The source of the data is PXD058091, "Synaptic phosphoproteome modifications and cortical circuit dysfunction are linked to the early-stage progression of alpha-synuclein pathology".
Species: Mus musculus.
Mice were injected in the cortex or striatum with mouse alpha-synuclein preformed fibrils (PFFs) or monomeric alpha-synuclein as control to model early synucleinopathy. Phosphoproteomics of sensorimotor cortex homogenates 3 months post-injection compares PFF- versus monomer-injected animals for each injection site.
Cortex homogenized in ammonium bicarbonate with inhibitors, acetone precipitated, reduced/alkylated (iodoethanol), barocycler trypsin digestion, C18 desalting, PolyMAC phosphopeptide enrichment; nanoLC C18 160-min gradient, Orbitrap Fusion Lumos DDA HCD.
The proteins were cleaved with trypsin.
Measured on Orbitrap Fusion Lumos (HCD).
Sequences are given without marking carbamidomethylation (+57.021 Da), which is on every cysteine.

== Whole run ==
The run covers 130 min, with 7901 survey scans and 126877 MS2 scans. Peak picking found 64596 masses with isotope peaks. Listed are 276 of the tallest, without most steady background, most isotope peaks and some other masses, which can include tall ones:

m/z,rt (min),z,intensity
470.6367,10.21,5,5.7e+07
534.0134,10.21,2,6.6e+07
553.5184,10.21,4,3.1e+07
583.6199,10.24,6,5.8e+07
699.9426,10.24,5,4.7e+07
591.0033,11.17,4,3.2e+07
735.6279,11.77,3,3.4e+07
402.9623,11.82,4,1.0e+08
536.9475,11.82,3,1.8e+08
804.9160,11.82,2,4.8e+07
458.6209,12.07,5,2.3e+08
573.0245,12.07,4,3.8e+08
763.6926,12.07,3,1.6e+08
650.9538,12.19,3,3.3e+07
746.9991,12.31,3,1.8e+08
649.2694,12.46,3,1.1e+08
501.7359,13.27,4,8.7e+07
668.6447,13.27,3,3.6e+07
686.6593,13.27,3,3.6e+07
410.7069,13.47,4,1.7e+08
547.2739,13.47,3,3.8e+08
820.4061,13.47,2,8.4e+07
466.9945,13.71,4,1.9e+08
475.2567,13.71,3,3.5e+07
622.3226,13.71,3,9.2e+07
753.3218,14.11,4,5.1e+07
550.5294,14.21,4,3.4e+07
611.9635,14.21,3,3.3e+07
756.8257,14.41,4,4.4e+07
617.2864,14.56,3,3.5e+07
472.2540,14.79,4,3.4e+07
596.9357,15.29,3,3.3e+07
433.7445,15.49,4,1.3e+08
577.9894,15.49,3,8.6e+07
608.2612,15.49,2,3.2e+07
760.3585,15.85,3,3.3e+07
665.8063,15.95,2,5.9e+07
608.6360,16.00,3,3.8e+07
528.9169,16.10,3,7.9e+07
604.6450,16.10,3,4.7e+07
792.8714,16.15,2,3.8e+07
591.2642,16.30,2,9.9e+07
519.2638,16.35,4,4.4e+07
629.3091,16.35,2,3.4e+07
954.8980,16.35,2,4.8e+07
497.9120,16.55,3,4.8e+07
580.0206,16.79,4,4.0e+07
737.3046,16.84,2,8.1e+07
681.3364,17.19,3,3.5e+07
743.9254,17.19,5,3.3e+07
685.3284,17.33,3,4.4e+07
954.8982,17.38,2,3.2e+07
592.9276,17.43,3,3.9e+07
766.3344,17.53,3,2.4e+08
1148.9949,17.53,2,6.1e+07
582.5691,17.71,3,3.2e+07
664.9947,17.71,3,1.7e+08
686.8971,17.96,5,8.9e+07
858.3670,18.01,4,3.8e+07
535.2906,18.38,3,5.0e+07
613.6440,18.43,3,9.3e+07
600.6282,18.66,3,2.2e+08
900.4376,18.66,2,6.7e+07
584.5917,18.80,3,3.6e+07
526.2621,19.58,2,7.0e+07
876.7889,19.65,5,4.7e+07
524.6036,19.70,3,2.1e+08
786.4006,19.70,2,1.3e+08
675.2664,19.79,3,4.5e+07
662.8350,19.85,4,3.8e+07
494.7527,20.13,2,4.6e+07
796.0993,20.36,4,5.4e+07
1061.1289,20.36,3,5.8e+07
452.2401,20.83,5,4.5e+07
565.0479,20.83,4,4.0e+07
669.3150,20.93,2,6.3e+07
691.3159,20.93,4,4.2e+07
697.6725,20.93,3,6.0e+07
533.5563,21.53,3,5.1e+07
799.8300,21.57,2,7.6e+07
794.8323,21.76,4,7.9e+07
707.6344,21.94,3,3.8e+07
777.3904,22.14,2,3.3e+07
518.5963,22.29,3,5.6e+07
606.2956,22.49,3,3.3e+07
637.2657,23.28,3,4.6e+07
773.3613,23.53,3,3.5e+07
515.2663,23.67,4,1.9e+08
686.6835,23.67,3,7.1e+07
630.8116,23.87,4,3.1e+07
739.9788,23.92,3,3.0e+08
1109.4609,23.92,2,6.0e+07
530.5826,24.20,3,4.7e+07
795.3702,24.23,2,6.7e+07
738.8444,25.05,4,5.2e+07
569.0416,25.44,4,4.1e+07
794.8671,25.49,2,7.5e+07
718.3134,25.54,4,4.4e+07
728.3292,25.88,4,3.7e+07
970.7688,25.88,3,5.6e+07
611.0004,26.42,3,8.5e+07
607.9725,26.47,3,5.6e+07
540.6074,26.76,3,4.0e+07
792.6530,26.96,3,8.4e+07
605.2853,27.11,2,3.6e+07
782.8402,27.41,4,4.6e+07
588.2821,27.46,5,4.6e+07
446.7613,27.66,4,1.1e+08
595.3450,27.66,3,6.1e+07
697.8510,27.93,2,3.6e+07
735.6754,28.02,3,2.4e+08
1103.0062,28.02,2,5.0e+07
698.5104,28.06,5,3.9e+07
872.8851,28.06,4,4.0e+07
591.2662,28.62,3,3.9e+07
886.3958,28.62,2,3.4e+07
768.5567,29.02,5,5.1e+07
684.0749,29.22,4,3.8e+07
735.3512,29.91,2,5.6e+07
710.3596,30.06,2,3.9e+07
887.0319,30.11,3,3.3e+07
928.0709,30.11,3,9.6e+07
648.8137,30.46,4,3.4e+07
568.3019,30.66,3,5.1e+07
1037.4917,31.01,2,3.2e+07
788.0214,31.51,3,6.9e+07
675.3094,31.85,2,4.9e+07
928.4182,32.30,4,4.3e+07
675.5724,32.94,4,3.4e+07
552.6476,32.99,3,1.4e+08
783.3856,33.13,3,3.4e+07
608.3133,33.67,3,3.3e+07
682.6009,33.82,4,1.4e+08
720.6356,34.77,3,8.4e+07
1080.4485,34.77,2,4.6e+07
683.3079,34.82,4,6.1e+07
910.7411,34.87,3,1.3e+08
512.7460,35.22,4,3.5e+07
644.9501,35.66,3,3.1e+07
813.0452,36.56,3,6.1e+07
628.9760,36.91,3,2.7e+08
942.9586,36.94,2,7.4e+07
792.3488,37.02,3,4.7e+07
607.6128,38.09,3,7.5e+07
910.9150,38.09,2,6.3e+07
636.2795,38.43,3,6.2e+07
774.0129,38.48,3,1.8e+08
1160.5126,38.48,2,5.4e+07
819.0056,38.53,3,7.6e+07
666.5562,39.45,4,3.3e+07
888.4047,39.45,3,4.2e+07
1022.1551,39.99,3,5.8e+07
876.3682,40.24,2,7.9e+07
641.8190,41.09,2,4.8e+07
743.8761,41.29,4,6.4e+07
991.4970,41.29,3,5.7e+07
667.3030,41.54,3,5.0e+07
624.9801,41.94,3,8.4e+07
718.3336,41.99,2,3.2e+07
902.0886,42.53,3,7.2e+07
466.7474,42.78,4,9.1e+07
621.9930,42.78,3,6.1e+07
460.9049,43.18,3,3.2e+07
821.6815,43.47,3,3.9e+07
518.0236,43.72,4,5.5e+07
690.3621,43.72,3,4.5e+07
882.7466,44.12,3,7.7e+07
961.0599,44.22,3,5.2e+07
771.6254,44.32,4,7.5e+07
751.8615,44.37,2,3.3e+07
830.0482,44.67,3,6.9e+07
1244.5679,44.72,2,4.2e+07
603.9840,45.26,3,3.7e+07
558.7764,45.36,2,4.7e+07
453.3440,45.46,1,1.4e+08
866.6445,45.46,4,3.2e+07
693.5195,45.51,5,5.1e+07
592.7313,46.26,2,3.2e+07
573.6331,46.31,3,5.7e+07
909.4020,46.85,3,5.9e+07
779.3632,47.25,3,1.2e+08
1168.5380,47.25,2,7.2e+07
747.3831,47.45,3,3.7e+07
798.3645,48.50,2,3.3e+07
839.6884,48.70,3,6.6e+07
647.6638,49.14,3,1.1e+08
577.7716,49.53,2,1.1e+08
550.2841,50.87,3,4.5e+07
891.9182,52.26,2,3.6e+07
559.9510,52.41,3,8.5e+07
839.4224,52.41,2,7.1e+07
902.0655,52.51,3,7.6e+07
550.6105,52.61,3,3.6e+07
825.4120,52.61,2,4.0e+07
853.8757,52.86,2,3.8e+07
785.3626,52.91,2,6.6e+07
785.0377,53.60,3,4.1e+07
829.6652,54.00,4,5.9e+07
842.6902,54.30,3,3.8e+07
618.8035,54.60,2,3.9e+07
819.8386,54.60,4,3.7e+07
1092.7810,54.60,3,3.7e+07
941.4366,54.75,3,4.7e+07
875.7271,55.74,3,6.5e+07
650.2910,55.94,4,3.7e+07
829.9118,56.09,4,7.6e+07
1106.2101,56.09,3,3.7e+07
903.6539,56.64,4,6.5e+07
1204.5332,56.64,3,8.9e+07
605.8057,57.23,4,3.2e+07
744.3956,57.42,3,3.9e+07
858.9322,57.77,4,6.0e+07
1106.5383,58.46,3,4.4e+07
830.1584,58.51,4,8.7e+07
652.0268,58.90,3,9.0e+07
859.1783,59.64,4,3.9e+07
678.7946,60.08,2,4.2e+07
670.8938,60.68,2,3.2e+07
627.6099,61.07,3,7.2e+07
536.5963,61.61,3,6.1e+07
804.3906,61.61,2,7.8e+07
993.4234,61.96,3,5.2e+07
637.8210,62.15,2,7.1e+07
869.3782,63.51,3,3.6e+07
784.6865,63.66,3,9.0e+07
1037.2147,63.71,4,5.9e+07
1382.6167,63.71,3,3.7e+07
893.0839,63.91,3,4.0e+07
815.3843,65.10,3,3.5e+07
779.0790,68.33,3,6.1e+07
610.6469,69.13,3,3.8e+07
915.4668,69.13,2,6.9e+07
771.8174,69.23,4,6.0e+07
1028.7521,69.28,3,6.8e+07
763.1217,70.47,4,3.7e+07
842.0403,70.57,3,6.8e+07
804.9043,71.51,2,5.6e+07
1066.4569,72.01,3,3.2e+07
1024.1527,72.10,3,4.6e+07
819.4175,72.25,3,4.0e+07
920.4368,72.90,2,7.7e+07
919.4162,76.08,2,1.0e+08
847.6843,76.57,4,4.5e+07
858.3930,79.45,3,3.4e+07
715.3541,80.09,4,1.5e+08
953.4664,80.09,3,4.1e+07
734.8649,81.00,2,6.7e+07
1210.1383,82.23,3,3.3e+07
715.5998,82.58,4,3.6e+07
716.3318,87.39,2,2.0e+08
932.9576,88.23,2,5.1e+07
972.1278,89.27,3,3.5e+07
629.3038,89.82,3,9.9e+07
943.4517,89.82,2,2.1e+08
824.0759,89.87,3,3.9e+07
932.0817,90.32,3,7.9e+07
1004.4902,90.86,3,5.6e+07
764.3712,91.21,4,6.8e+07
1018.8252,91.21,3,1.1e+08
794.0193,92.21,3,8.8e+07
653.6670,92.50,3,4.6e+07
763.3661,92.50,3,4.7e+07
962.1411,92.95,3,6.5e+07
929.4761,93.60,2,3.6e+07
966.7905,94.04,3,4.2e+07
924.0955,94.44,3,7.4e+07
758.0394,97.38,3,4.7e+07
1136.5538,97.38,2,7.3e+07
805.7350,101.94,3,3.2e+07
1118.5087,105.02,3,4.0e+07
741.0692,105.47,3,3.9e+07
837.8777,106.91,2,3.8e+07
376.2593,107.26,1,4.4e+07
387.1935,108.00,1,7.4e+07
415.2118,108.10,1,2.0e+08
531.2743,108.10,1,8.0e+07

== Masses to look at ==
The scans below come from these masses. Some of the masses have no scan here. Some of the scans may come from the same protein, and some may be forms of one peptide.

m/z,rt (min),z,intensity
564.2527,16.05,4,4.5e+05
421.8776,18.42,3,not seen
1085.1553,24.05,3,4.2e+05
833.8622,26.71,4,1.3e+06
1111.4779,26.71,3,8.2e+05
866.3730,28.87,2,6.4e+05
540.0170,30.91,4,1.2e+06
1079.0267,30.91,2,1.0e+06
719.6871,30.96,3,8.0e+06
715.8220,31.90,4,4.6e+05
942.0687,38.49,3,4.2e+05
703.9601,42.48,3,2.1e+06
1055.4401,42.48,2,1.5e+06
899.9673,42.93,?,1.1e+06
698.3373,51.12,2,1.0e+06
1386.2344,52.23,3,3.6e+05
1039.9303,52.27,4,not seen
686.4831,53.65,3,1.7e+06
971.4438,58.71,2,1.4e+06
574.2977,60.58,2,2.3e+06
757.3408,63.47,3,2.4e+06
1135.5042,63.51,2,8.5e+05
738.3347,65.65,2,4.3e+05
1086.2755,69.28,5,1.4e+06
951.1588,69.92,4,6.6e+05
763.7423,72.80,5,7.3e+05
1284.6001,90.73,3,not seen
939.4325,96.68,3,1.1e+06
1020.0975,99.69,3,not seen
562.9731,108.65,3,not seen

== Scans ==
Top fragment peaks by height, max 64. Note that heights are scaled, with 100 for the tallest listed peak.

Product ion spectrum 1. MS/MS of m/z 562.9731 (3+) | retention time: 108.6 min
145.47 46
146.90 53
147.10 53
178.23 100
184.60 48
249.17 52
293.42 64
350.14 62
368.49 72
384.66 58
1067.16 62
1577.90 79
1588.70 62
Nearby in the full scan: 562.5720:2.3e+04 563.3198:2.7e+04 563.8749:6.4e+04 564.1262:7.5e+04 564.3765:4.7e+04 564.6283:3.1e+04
Assignments: nothing assigned
Best candidate: no peptide assigned

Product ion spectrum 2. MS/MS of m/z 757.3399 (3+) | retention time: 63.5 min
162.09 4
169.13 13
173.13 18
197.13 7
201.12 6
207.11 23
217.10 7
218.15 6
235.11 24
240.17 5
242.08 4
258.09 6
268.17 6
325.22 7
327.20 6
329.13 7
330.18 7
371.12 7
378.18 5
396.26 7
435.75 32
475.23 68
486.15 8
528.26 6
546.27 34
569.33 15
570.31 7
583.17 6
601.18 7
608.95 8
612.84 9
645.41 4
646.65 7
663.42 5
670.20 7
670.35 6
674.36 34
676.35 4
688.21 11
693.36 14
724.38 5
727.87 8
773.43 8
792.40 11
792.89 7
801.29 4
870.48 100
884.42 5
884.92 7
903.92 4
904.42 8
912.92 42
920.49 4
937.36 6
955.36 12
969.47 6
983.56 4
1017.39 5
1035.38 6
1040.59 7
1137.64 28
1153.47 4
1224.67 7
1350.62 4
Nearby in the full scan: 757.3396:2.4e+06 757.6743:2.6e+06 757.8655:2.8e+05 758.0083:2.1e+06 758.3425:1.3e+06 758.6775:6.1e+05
Assignments: y2 (218.15), y3 (378.18), y4 (475.23), y5 (546.27), y6 (674.36), y7 (773.43), y8 (870.48), y8++ (435.75), y9 (983.56), y10 (1040.59), y11 (1137.64), y11++ (569.33), y12 (1224.67), y12++ (612.84), y13++ (670.35), y14++ (727.87), b2 (235.11), y2-NH3 (201.12), y17-H3PO4++ (884.42), y18-H3PO4++ (912.92), y19-H3PO4++ (969.47), b2-H2O (217.10), b3-H2O (330.18), b10-H3PO4 (1035.38), a2 (207.11), int(PV-CO) (169.13), int(PV) (197.13), int(PC) (258.09), int(PGL) (268.17), int(PVK) (325.22), int(APC) (329.13), int(PVKA) (396.26), y17-H3PO4++ iso1 (884.92)
Best candidate: FSIGS(ph)DEDDSPGLPVKAPCAK
How sure: confident

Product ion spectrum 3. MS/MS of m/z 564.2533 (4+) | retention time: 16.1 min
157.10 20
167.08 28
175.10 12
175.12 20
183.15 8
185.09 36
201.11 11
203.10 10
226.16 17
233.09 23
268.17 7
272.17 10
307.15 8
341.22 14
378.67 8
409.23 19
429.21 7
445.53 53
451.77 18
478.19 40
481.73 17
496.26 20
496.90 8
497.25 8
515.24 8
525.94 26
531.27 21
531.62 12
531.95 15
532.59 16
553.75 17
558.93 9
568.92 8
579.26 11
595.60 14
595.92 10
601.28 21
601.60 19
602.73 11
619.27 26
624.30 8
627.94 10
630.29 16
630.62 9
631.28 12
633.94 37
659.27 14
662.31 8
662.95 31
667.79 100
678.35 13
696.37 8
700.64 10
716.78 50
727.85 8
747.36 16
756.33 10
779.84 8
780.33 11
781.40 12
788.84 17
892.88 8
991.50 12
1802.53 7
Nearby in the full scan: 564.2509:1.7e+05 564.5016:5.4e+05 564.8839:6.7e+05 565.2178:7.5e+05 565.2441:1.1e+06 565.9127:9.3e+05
Assignments: y1 (175.12), y3 (409.23), y4 (496.26), y6 (747.36), y8++ (481.73), y9++ (531.27), y13++ (780.33), y16+++ (633.94), y17+++ (662.95), y18+++ (700.64), b3 (268.17), y7-H2O++ (429.21), y11-H3PO4++ (630.29), y14-H3PO4++ (788.84), y15-H2O++ (892.88), b7-NH3 (678.35)
Best candidate: GPLSPKDSDS(ph)EVSQNHSPHR
How sure: probable
Also possible: GPLSPKDS(ph)DSEVSQNHSPHR, unlikely

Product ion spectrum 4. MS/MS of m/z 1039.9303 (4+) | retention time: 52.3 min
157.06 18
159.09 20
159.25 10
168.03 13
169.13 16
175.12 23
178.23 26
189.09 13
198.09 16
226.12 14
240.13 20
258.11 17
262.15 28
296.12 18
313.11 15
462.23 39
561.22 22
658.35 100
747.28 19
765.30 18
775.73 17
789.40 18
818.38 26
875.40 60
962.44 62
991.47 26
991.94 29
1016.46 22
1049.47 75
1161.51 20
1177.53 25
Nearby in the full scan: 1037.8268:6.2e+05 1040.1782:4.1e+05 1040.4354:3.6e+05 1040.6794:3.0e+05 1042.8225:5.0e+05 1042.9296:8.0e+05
Assignments: y1 (175.12), y2 (262.15), y4 (462.23), y6 (658.35), y7 (818.38), y8 (875.40), y9 (962.44), y10 (1049.47), y11 (1177.53), b2 (189.09), b7 (765.30), b3-H2O (258.11), b6-H2O (561.22), b7-H2O (747.28), imm(W) (159.09)
Best candidate: TSSSSEWPSEPSKGNS(ph)LDSDECSLSSGTQSSGCPVAESR
How sure: unlikely
Also possible: TSSSSEWPSEPS(ph)KGNSLDSDECSLSSGTQSSGCPVAESR, unlikely; TSSSSEWPSEPSKGNSLDSDECSLS(ph)SGTQSSGCPVAESR, unlikely; TSSSSEWPSEPSKGNSLDS(ph)DECSLSSGTQSSGCPVAESR, unlikely

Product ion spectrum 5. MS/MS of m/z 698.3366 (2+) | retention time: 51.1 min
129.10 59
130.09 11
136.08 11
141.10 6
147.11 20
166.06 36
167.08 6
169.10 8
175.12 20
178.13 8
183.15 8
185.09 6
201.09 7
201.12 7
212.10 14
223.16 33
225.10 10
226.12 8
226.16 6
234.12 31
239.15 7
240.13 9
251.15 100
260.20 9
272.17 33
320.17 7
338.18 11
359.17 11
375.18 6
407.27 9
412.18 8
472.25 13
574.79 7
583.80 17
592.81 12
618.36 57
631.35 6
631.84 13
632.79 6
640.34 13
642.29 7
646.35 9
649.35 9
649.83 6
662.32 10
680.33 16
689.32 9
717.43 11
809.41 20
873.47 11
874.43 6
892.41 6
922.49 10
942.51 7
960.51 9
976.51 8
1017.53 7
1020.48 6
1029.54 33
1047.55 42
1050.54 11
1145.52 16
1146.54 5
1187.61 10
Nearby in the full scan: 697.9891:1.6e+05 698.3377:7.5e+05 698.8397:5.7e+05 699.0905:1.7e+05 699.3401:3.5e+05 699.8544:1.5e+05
Assignments: y1 (147.11), y2 (260.20), y3 (407.27), y5 (618.36), y6 (717.43), y10 (1145.52), b2 (251.15), b3 (338.18), y1-H2O (129.10), y1-NH3 (130.09), y9-H3PO4 (960.51), y10-H3PO4 (1047.55), y11-H3PO4++ (592.81), y11-H2O++ (632.79), b3-H2O (320.17), b7-H3PO4 (680.33), a2 (223.16), prec-H3PO4++ (649.35), int(PN) (212.10), int(HS) (225.10), int(PNF) (359.17), int(PNFL) (472.25)
Best candidate: LHSSSS(ph)VPNFLK
How sure: unlikely
Also possible: LHSSS(ph)SVPNFLK, unlikely; LHSS(ph)SSVPNFLK, unlikely

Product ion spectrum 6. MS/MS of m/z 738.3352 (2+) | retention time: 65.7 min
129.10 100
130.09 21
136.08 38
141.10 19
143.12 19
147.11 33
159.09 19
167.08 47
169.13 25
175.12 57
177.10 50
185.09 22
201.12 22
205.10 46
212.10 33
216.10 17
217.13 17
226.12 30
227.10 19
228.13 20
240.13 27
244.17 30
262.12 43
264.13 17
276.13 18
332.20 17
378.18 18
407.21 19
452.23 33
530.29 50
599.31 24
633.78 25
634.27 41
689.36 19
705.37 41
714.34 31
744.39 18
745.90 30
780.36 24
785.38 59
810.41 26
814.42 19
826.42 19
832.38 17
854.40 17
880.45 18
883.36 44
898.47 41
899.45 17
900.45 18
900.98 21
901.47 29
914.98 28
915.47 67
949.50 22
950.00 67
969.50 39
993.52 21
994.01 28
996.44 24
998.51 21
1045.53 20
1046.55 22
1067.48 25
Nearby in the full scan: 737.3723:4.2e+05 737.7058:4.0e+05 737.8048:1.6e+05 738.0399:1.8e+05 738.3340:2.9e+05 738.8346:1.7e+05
Assignments: y1 (147.11), y3 (332.20), y5 (530.29), y8 (883.36), y9 (996.44), y10 (1067.48), b2 (205.10), b3 (262.12), y1-H2O (129.10), y1-NH3 (130.09), y6-H3PO4 (599.31), y7-H3PO4 (714.34), y8-H3PO4 (785.38), y9-H3PO4 (898.47), y10-H3PO4 (969.50), a2 (177.10), prec-H3PO4++ (689.36), int(GFA) (276.13)
Best candidate: GFGFAIADS(ph)PTGQK
How sure: confident

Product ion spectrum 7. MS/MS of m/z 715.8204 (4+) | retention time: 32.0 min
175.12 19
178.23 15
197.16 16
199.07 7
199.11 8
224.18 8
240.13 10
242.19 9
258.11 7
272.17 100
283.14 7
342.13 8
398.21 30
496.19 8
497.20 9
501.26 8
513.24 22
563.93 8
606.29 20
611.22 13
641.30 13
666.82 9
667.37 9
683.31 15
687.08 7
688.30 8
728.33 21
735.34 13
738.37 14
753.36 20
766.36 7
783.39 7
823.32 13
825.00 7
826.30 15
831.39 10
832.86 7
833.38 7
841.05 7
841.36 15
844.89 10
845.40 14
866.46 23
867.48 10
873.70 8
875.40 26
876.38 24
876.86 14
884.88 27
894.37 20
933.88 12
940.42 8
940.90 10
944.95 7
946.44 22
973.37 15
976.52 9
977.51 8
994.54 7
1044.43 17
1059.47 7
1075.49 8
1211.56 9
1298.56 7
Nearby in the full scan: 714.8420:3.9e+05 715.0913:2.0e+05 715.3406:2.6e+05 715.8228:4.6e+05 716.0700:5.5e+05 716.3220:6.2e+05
Assignments: y1 (175.12), y2 (272.17), y4 (496.19), y5 (611.22), y7 (826.30), y8 (973.37), y9 (1044.43), y16++ (933.88), y22+++ (873.70), b2 (242.19), b6 (738.37), b7 (866.46), b8 (994.54), b14++ (844.89), b15+++ (606.29), b21++ (1211.56), y4-H3PO4 (398.21), y5-H3PO4 (513.24), y6-H3PO4 (641.30), y7-H3PO4 (728.33), y8-H3PO4 (875.40), y9-H3PO4 (946.44), y16-H3PO4++ (884.88), b2-H2O (224.18), b8-H2O (976.52), b8-NH3 (977.51), int(PED) (342.13), int(FYGE) (497.20), b14++ iso1 (845.40)
Best candidate: KIFYGEKQPEDESHQAFSQN(deam)GS(ph)PR
How sure: probable

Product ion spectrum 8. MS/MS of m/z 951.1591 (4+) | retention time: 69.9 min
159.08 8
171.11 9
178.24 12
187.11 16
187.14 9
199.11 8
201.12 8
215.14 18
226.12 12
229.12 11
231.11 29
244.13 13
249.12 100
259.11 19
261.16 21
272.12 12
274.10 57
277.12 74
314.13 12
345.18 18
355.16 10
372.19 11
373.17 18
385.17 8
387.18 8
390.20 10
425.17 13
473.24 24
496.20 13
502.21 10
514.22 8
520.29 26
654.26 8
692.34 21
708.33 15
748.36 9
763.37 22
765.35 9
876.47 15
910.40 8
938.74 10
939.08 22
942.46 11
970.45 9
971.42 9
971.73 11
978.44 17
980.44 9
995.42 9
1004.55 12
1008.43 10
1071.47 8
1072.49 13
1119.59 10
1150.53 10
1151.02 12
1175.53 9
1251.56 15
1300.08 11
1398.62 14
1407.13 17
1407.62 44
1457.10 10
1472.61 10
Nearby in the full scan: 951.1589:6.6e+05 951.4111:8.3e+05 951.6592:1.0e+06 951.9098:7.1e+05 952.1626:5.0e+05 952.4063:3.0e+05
Assignments: y2 (261.16), y4 (520.29), y6 (692.34), y7 (763.37), y8 (876.47), y9 (1004.55), y10 (1119.59), b2 (277.12), b3 (390.20), y2-NH3 (244.13), y17-H3PO4++ (978.44), y18-H3PO4++ (1071.47), y20-H3PO4++ (1150.53), y25-H3PO4++ (1407.13), b2-H2O (259.11), b3-H2O (372.19), b4-H2O (473.24), b9-H2O (970.45), a2 (249.12), int(TG) (159.08), int(PT-CO) (171.11), int(IT-CO) (187.14), int(PT) (199.11), int(VE-CO) (201.12), int(IT) (215.14), int(VE) (229.12), int(GDV) (272.12), int(TGD) (274.10), int(PTD) (314.13), int(EDK-H2O) (355.16), int(EDK) (373.17), int(PTDA) (385.17), int(ITGD) (387.18), int(EEDK) (502.21), int(PTDAE) (514.22)
Best candidate: EFITGDVEPTDAESAWHS(ph)ENEEEDKLAGDMKNK
How sure: probable

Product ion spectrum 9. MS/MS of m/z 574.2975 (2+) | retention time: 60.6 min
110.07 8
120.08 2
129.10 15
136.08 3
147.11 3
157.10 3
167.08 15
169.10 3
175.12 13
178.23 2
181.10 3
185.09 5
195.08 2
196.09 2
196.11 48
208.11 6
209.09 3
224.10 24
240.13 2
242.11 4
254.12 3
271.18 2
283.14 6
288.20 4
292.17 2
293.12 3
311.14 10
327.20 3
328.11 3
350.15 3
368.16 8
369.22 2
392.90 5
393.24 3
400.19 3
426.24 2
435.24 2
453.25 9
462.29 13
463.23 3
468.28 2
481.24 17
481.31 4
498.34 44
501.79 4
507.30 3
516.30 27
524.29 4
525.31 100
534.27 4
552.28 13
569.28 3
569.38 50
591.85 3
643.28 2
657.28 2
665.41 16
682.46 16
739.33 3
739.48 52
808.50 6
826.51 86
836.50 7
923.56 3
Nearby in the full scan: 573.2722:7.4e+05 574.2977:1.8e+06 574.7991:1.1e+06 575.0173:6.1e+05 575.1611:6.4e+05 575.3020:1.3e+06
Assignments: y1 (175.12), y2 (288.20), y4 (498.34), y5 (569.38), y6 (682.46), y7 (739.48), y8 (826.51), y9 (923.56), y9++ (462.29), y2-NH3 (271.18), y4-NH3 (481.31), y8-H2O (808.50), b3-H3PO4 (224.10), b4-H3PO4 (311.14), b5-H3PO4 (368.16), b6-H3PO4 (481.24), b7-H3PO4 (552.28), prec-H3PO4++ (525.31), int(PS-CO) (157.10), int(PS-H2O) (167.08), int(AP) (169.10), int(PS) (185.09), int(PSG) (242.11), int(PSGLA) (426.24)
Best candidate: GS(ph)PSGLAPILR
How sure: confident

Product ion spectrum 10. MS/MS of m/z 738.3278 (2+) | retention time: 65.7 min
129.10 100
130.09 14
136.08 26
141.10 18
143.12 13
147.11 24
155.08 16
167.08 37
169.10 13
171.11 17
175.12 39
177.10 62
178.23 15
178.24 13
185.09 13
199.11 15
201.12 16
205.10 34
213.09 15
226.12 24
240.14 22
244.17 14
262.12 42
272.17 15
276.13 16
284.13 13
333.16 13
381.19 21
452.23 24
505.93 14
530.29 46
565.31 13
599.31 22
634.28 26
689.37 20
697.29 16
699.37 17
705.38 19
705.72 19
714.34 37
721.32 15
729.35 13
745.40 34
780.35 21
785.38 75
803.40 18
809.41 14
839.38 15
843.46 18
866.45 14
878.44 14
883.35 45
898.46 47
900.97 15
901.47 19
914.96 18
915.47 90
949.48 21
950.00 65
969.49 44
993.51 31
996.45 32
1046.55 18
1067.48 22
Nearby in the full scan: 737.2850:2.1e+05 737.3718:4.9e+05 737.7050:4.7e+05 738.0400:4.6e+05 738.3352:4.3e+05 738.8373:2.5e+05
The same precursor as scan 6 and at about the same time. The peaks in common include that scan's b2, b3, y1, y5, y8, y9 and y10.
Assignments: y1 (147.11), y5 (530.29), y6 (697.29), y8 (883.35), y9 (996.45), y10 (1067.48), b2 (205.10), b3 (262.12), y1-H2O (129.10), y1-NH3 (130.09), y6-H3PO4 (599.31), y7-H3PO4 (714.34), y8-H3PO4 (785.38), y9-H3PO4 (898.46), y10-H3PO4 (969.49), a2 (177.10), int(GFA) (276.13)
Best candidate: GFGFAIADS(ph)PTGQK
How sure: probable

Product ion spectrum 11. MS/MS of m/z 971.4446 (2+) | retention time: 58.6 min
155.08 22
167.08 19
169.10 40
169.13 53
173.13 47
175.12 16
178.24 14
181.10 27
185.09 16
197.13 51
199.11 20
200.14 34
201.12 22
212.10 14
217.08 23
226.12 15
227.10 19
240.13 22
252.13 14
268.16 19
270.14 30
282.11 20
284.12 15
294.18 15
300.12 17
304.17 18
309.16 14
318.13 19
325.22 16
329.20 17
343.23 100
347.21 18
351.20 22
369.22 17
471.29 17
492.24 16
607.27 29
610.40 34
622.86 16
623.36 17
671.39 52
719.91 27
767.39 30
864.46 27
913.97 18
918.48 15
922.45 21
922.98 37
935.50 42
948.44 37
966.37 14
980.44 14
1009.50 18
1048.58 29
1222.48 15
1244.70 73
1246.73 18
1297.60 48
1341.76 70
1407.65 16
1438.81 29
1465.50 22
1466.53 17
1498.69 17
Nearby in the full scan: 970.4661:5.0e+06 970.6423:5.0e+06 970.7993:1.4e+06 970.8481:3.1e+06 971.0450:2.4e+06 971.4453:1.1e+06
Assignments: y3 (343.23), y6 (610.40), b2 (200.14), b3 (347.21), y3-H2O (325.22), y13-H3PO4 (1297.60), b3-H2O (329.20), prec-H3PO4++ (922.45)
Best candidate: AKFSIGSDEDDS(ph)PGLPVK
How sure: possible
Also possible: AKFSIGS(ph)DEDDSPGLPVK, unlikely; AKFS(ph)IGSDEDDSPGLPVK, unlikely

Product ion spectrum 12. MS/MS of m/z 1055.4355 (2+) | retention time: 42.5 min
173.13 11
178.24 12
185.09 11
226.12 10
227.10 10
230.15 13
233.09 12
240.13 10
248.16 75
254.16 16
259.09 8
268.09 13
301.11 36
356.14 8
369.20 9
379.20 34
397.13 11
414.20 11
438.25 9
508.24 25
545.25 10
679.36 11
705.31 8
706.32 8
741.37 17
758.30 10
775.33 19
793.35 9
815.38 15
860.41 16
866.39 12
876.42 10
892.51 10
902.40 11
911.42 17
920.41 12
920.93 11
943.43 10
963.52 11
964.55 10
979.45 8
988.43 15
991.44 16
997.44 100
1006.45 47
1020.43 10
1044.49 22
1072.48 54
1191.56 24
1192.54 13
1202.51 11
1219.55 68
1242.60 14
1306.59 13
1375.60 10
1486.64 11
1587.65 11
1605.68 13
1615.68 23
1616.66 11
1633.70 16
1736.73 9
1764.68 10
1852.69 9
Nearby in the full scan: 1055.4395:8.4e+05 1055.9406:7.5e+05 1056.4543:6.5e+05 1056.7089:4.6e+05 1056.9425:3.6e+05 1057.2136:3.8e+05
Assignments: y2 (248.16), y3 (379.20), y4 (508.24), b3 (301.11), b4 (414.20), b5 (545.25), b7 (815.38), b8 (943.43), b9 (1072.48), b10 (1219.55), b11 (1306.59), y2-H2O (230.15), y6-H3PO4 (706.32), y7-H3PO4 (793.35), y15-H3PO4++ (920.41), b10-NH3 (1202.51), b12-H3PO4 (1375.60), b14-H3PO4 (1633.70), a9 (1044.49), a10 (1191.56), prec-H3PO4++ (1006.45), int(MT) (233.09), int(EE) (259.09)
Best candidate: GDQLMNRQEFSS(ph)EEMTK
How sure: probable

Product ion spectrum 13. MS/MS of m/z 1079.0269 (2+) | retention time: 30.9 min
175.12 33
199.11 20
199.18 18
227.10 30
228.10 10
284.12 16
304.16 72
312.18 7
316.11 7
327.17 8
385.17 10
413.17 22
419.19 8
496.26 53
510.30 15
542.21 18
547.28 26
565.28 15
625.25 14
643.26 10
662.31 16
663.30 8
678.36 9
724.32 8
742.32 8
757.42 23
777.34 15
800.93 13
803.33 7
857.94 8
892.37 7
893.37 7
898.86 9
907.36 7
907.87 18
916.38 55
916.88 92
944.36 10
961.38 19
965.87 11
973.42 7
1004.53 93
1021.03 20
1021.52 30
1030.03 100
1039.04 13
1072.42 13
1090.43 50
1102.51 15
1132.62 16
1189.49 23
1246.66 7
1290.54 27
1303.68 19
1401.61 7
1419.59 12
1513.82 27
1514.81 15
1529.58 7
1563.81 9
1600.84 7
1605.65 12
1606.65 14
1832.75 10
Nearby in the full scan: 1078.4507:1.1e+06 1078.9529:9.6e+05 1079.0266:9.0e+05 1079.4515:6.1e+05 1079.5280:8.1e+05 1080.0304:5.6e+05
Assignments: y1 (175.12), y2 (312.18), y4 (496.26), y9 (1102.51), y5-H3PO4 (565.28), y6-H3PO4 (678.36), y9-H3PO4 (1004.53), y10-H3PO4 (1132.62), y11-H3PO4 (1246.66), y12-H3PO4 (1303.68), y14-H3PO4 (1513.82), y14-H3PO4++ (757.42), y15-H3PO4 (1600.84), y15-H3PO4++ (800.93), y16-H3PO4++ (857.94), b3-H2O (228.10), b4-H2O (327.17), b16-H3PO4 (1563.81), prec-H3PO4++ (1030.03), int(PLGNK) (510.30)
Best candidate: ASSVNSPLGNKPQTLS(ph)PSHR
How sure: confident

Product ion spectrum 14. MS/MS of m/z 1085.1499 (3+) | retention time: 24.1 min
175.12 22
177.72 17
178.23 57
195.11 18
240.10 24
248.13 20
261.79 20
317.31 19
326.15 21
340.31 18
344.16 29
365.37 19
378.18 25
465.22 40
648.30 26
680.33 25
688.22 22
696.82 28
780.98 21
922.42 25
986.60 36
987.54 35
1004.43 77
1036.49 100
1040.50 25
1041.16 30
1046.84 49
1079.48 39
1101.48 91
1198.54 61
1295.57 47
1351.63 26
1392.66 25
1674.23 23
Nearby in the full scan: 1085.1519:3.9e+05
Assignments: y3 (378.18), y4 (465.22), y9 (1004.43), y10 (1101.48), y11 (1198.54), y12 (1295.57), y12++ (648.30), y13 (1392.66), y13++ (696.82), y19++ (1036.49), b3 (344.16), b2-NH3 (240.10), b3-H2O (326.15), int(PP) (195.11)
Best candidate: QQSQPTKESS(ph)PPREEAPPPPPPTEDSCAK picked at isotope +1
How sure: possible
Also possible: QQSQPTKES(ph)SPPREEAPPPPPPTEDSCAK picked at isotope +1, unlikely; QQSQPT(ph)KESSPPREEAPPPPPPTEDSCAK picked at isotope +1, unlikely; QQSQ(deam)PT(ph)KESSPPREEAPPPPPPTEDSCAK, unlikely

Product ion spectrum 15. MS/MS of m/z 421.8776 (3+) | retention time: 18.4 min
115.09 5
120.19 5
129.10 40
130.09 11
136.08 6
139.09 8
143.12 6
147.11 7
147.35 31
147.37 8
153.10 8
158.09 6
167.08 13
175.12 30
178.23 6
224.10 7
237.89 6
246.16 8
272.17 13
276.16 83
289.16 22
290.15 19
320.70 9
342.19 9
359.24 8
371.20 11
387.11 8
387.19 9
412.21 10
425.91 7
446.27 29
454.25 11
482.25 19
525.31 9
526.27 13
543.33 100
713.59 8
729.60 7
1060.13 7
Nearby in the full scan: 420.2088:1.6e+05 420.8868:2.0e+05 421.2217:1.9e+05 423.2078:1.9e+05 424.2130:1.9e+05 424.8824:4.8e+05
Assignments: y1 (175.12), y2 (246.16), y3 (359.24), y4 (446.27), y5 (543.33), y5++ (272.17), y6++ (320.70), b3 (342.19), y1-NH3 (158.09), y5-H2O (525.31), b5-H3PO4 (526.27)
Best candidate: ARNTT(ph)PPSLAR
How sure: possible
Also possible: ARNT(ph)TPPSLAR, possible

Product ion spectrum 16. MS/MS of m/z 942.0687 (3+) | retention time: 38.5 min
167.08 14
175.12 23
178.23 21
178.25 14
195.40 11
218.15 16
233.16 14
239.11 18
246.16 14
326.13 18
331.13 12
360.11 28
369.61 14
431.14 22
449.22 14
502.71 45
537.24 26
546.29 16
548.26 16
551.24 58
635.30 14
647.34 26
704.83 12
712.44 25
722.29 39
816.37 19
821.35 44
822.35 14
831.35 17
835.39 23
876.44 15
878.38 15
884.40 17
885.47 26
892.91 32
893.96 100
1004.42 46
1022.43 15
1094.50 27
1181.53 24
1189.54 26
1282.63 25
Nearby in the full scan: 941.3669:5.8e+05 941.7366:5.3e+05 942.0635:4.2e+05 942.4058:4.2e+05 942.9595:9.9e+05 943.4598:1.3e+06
Assignments: y2 (218.15), y5 (546.29), y6 (647.34), y10 (1094.50), y11 (1181.53), b3 (326.13), b6 (722.29), b7 (821.35), b8 (878.38), b10-H3PO4 (1004.42), b10-H3PO4++ (502.71), b11-H3PO4++ (551.24), b13-H3PO4++ (635.30), b17-H3PO4++ (816.37), int(TND) (331.13)
Best candidate: GMHMHQVGGS(ph)PPASSTSSCSLTNDVAK picked at isotope +1
How sure: likely
Also possible: GMHMHQVGGSPPASS(ph)TSSCSLTNDVAK picked at isotope +1, unlikely; GMHMHQVGGSPPAS(ph)STSSCSLTNDVAK picked at isotope +1, unlikely

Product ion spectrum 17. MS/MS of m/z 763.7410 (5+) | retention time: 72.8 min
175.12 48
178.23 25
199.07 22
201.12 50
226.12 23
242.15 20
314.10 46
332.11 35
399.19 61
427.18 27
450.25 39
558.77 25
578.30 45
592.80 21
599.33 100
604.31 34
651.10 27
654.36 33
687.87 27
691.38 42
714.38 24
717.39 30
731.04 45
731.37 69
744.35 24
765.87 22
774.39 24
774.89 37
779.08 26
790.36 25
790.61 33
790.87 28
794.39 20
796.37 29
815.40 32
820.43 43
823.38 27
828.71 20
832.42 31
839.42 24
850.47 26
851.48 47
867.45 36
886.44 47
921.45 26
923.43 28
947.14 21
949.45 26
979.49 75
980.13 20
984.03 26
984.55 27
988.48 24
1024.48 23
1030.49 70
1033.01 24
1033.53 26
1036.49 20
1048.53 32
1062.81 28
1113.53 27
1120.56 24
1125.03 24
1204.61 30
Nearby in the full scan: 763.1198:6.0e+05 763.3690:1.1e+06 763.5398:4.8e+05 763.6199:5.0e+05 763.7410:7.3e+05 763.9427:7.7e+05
Assignments: y1 (175.12), y3 (450.25), y4 (578.30), y5 (691.38), y6 (820.43), y8 (1048.53), y11++ (687.87), y17++ (1033.01), y25+++ (1030.49), b3 (332.11), y13-H2O++ (790.87), y17-H3PO4++ (984.03), b2-H2O (199.07), b3-H2O (314.10), b4-H2O (427.18)
Best candidate: ESDILS(ph)DEDEDFHHPLKQGS(ph)PTKDIEIQFQR picked at isotope +1
How sure: likely
Also possible: ES(ph)DILSDEDEDFHHPLKQGS(ph)PTKDIEIQFQR picked at isotope +1, unlikely; ESDILSDEDEDFHHPLKQGS(ph)PT(ph)KDIEIQFQR picked at isotope +1, unlikely

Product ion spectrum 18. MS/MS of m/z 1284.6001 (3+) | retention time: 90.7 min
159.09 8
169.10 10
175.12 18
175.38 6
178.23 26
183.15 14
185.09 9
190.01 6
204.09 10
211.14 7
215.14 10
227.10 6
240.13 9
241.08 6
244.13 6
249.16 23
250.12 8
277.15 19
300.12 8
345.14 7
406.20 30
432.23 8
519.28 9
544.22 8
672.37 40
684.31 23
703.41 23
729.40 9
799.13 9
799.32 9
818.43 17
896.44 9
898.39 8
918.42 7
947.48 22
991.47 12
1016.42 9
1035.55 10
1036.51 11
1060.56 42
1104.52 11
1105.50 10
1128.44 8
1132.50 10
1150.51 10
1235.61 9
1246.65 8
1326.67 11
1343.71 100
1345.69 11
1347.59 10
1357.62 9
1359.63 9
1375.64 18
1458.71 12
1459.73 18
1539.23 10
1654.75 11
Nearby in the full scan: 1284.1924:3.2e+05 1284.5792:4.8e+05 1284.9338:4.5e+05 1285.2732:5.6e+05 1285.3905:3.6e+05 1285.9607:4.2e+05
Assignments: y1 (175.12), y6 (703.41), y7 (818.43), y8 (947.48), y9 (1060.56), y11 (1246.65), y12 (1343.71), y12++ (672.37), b2 (277.15), b3 (406.20), b4 (519.28), b11 (1359.63), y12-NH3 (1326.67), b9-H3PO4 (1035.55), a2 (249.16), int(LP-CO) (183.15), int(PS) (185.09), int(LP) (211.14), int(TL) (215.14), int(PE) (227.10), imm(W) (159.09)
Best candidate: YLELPPRPS(ph)PESSESDWETLDPSVLEDASLKER
How sure: probable

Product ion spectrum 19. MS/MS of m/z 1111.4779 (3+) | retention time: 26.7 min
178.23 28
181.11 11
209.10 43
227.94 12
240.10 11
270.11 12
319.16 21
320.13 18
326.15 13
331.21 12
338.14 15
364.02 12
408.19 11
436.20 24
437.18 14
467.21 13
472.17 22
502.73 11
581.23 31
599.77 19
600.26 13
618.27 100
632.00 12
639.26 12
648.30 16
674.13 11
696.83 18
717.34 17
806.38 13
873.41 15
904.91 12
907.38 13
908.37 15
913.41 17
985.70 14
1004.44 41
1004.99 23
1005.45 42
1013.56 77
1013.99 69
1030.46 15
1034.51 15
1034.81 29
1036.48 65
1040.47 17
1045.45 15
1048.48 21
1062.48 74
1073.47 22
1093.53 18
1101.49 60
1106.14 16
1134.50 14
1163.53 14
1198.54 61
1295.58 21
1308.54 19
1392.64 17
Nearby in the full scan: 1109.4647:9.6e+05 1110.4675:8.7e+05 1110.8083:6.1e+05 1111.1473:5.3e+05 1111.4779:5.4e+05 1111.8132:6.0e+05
Assignments: y8 (907.38), y9 (1004.44), y9++ (502.73), y10 (1101.49), y11 (1198.54), y11++ (599.77), y12 (1295.58), y12++ (648.30), y13 (1392.64), y13++ (696.83), y19++ (1036.48), y21++ (1163.53), b2-NH3 (240.10), b3-H3PO4 (326.15), y8 iso1 (908.37), y9 iso1 (1005.45)
Best candidate: QQS(ph)QPTKESS(ph)PPREEAPPPPPPTEDSCAK
How sure: possible
Also possible: QQS(ph)QPT(ph)KESSPPREEAPPPPPPTEDSCAK, unlikely; QQS(ph)QPTKES(ph)SPPREEAPPPPPPTEDSCAK, unlikely; QQSQPT(ph)KESS(ph)PPREEAPPPPPPTEDSCAK, unlikely

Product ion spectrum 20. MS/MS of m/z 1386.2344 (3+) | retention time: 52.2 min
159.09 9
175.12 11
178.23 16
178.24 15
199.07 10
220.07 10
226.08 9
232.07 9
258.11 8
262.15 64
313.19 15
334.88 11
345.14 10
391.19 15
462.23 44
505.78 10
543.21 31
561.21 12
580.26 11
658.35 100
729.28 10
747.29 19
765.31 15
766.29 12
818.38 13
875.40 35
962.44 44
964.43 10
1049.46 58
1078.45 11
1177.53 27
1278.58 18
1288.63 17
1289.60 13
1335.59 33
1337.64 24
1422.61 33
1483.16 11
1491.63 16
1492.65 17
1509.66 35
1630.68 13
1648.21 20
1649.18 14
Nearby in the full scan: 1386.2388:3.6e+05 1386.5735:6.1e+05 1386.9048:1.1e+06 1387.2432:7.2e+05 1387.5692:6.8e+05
Assignments: y1 (175.12), y2 (262.15), y3 (391.19), y4 (462.23), y6 (658.35), y7 (818.38), y8 (875.40), y9 (962.44), y10 (1049.46), y11 (1177.53), y12 (1278.58), y13 (1335.59), y14 (1422.61), y15 (1509.66), y28++ (1491.63), b7 (765.31), b10 (1078.45), y11-H2O++ (580.26), y15-NH3 (1492.65), b3-H2O (258.11), b4-H2O (345.14), b6-H2O (561.21), b7-H2O (747.29), b16-H3PO4 (1630.68), imm(W) (159.09)
Best candidate: TSSSSEWPSEPS(ph)KGNSLDSDECSLSSGTQSSGCPVAESR
How sure: unlikely
Also possible: TSSSSEWPSEPSKGNS(ph)LDSDECSLSSGTQSSGCPVAESR, unlikely; TSSSSEWPSEPSKGNSLDS(ph)DECSLSSGTQSSGCPVAESR, unlikely; TSSSSEWPS(ph)EPSKGNSLDSDECSLSSGTQSSGCPVAESR, unlikely

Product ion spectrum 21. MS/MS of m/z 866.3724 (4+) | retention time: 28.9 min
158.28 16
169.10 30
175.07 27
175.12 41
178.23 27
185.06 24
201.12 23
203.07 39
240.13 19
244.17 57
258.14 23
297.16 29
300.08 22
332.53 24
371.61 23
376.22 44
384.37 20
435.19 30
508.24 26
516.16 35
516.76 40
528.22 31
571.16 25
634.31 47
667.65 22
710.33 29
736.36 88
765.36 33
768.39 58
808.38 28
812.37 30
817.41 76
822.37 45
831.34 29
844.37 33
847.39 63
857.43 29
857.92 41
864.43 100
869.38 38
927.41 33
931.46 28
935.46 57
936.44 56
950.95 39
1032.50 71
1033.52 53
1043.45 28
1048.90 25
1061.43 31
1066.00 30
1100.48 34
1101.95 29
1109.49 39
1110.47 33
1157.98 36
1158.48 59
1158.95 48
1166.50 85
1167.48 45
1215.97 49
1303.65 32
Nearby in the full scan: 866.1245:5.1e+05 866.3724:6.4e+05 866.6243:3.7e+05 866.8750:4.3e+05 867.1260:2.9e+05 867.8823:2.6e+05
Assignments: y3 (376.22), y6 (736.36), y7 (864.43), y8 (935.46), y9 (1032.50), y9++ (516.76), b2 (203.07), b20++ (1158.48), y2-NH3 (258.14), y7-NH3 (847.39), y9-NH3++ (508.24), b2-H2O (185.06), b3-H2O (300.08), b5-H2O (516.16), b15-H3PO4++ (844.37), b20-H3PO4++ (1109.49), b21-H3PO4++ (1166.50), a2 (175.07), int(PAQ) (297.16)
Best candidate: DSDSEVSQNHS(ph)PHRESLSENNPAQSCLTQK picked at isotope +1
How sure: possible
Also possible: DSDSEVS(ph)QNHSPHRESLSENNPAQSCLTQK picked at isotope +1, unlikely; DSDS(ph)EVSQNHSPHRESLSENNPAQSCLTQK picked at isotope +1, unlikely; DSDSEVSQNHSPHRES(ph)LSENNPAQSCLTQK picked at isotope +1, unlikely

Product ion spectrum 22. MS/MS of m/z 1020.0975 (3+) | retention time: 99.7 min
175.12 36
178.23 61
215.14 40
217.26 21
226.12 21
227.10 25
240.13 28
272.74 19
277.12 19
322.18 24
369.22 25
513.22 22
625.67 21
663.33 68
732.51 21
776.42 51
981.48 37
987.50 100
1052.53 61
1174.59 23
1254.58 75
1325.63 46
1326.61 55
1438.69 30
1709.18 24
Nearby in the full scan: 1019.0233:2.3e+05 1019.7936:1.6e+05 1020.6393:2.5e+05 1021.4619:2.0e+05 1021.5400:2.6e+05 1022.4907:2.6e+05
Assignments: y1 (175.12), y2 (322.18), y5 (663.33), y6 (776.42), y8 (1052.53), y10 (1254.58), y11 (1325.63), y12 (1438.69), int(TL) (215.14), int(EF) (277.12)
Best candidate: ASGDGES(ph)LDEDSEFTLASDFEIGHFFR
How sure: unlikely
Also possible: ASGDGESLDEDS(ph)EFTLASDFEIGHFFR, unlikely; AS(ph)GDGESLDEDSEFTLASDFEIGHFFR, unlikely; ASGDGESLDEDSEFT(ph)LASDFEIGHFFR, unlikely

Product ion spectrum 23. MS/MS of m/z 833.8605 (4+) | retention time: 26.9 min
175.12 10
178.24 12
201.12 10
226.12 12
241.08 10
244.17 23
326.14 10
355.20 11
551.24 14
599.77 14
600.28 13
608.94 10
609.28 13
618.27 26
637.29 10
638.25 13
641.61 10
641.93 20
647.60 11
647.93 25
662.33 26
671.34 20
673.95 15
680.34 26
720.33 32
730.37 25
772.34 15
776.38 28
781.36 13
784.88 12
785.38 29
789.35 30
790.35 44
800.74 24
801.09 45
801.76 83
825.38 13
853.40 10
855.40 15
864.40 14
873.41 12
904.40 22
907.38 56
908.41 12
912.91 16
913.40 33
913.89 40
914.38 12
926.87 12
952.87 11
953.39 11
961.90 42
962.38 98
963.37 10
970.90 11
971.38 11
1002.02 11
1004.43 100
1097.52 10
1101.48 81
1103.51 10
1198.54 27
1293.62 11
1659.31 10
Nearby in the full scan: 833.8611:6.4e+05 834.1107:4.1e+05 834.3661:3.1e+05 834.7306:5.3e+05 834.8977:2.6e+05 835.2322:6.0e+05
Assignments: y8 (907.38), y9 (1004.43), y10 (1101.48), y10++ (551.24), y11 (1198.54), y11++ (599.77), b16++ (970.90), b16+++ (647.60), y2-NH3 (201.12), y24-H3PO4++ (1293.62), b3-H3PO4 (326.14), b15-NH3++ (926.87), b16-H2O++ (961.90), b16-NH3++ (962.38), int(PPREEA) (680.34)
Best candidate: QQS(ph)QPTKESS(ph)PPREEAPPPPPPTEDSCAK
How sure: possible
Also possible: QQSQPTKES(ph)S(ph)PPREEAPPPPPPTEDSCAK, unlikely; QQSQPT(ph)KESS(ph)PPREEAPPPPPPTEDSCAK, unlikely; QQS(ph)QPTKES(ph)SPPREEAPPPPPPTEDSCAK, unlikely

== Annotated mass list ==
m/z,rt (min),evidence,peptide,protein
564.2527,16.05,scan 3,GPLSPKDSDS(ph)EVSQNHSPHR (site uncertain),Ptpn3
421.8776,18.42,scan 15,ARNTT(ph)PPSLAR (site uncertain),Zc2hc1a
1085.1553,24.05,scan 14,QQSQPTKESS(ph)PPREEAPPPPPPTEDSCAK picked at isotope +1 (modification uncertain),Satb2
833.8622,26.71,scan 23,QQS(ph)QPTKESS(ph)PPREEAPPPPPPTEDSCAK (only a guess),"Satb2, if the peptide is right"
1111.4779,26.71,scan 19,QQS(ph)QPTKESS(ph)PPREEAPPPPPPTEDSCAK (only a guess),"Satb2, if the peptide is right"
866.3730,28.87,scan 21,DSDSEVSQNHS(ph)PHRESLSENNPAQSCLTQK picked at isotope +1 (only a guess),"Ptpn3, if the peptide is right"
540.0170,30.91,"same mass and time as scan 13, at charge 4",ASSVNSPLGNKPQTLS(ph)PSHR,Zc2hc1a
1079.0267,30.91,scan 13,ASSVNSPLGNKPQTLS(ph)PSHR,Zc2hc1a
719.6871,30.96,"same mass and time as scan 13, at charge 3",ASSVNSPLGNKPQTLS(ph)PSHR,Zc2hc1a
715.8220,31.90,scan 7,KIFYGEKQPEDESHQAFSQN(deam)GS(ph)PR,Magi3
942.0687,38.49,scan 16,GMHMHQVGGS(ph)PPASSTSSCSLTNDVAK picked at isotope +1 (site uncertain),Rptor
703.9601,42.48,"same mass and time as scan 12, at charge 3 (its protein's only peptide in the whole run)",GDQLMNRQEFSS(ph)EEMTK,Vcam1 (rests on one peptide)
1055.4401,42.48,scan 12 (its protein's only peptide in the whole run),GDQLMNRQEFSS(ph)EEMTK,Vcam1 (rests on one peptide)
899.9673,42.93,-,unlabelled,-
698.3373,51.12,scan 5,LHSSSS(ph)VPNFLK (site uncertain),Tbc1d1
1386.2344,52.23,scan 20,TSSSSEWPSEPS(ph)KGNSLDSDECSLSSGTQSSGCPVAESR (only a guess),"Tiam2, if the peptide is right"
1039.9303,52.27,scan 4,TSSSSEWPSEPSKGNS(ph)LDSDECSLSSGTQSSGCPVAESR (only a guess),"Tiam2, if the peptide is right"
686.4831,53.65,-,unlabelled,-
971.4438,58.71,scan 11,AKFSIGSDEDDS(ph)PGLPVK (site uncertain),Slc4a3
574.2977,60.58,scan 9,GS(ph)PSGLAPILR,Slc4a3
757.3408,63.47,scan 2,FSIGS(ph)DEDDSPGLPVKAPCAK,Slc4a3
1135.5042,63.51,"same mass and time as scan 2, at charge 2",FSIGS(ph)DEDDSPGLPVKAPCAK,Slc4a3
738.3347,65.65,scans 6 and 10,GFGFAIADS(ph)PTGQK,Magi3
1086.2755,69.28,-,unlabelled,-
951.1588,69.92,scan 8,EFITGDVEPTDAESAWHS(ph)ENEEEDKLAGDMKNK,Nap1l4
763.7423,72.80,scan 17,ESDILS(ph)DEDEDFHHPLKQGS(ph)PTKDIEIQFQR picked at isotope +1 (site uncertain),Tiam2
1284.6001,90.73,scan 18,YLELPPRPS(ph)PESSESDWETLDPSVLEDASLKER,Avl9
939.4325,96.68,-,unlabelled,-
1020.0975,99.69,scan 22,ASGDGES(ph)LDEDSEFTLASDFEIGHFFR (site uncertain),Nap1l4
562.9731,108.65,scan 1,unlabelled,-

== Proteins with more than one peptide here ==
- Scans 2, 9 and 11: 3 peptides of Anion exchange protein 3 (Slc4a3, P16283). These scans cover residues 164-186 and 295-305 of its 1227 residues.
- Scans 6, 7 and 10: 2 peptides of Membrane-associated guanylate kinase, WW and PDZ domain-containing protein 3 (Magi3, Q9EQJ9). These scans cover residues 590-603 and 812-835 of its 1476 residues.
- Scans 8 and 22: 2 peptides of Nucleosome assembly protein 1-like 4 (Nap1l4, Q78ZA7). These scans cover residues 108-140 and 298-324 of its 375 residues.
- Scans 13 and 15: 2 peptides of Zinc finger C2HC domain-containing protein 1A (Zc2hc1a, Q8BJH1). These scans cover residues 207-226 and 239-249 of its 324 residues.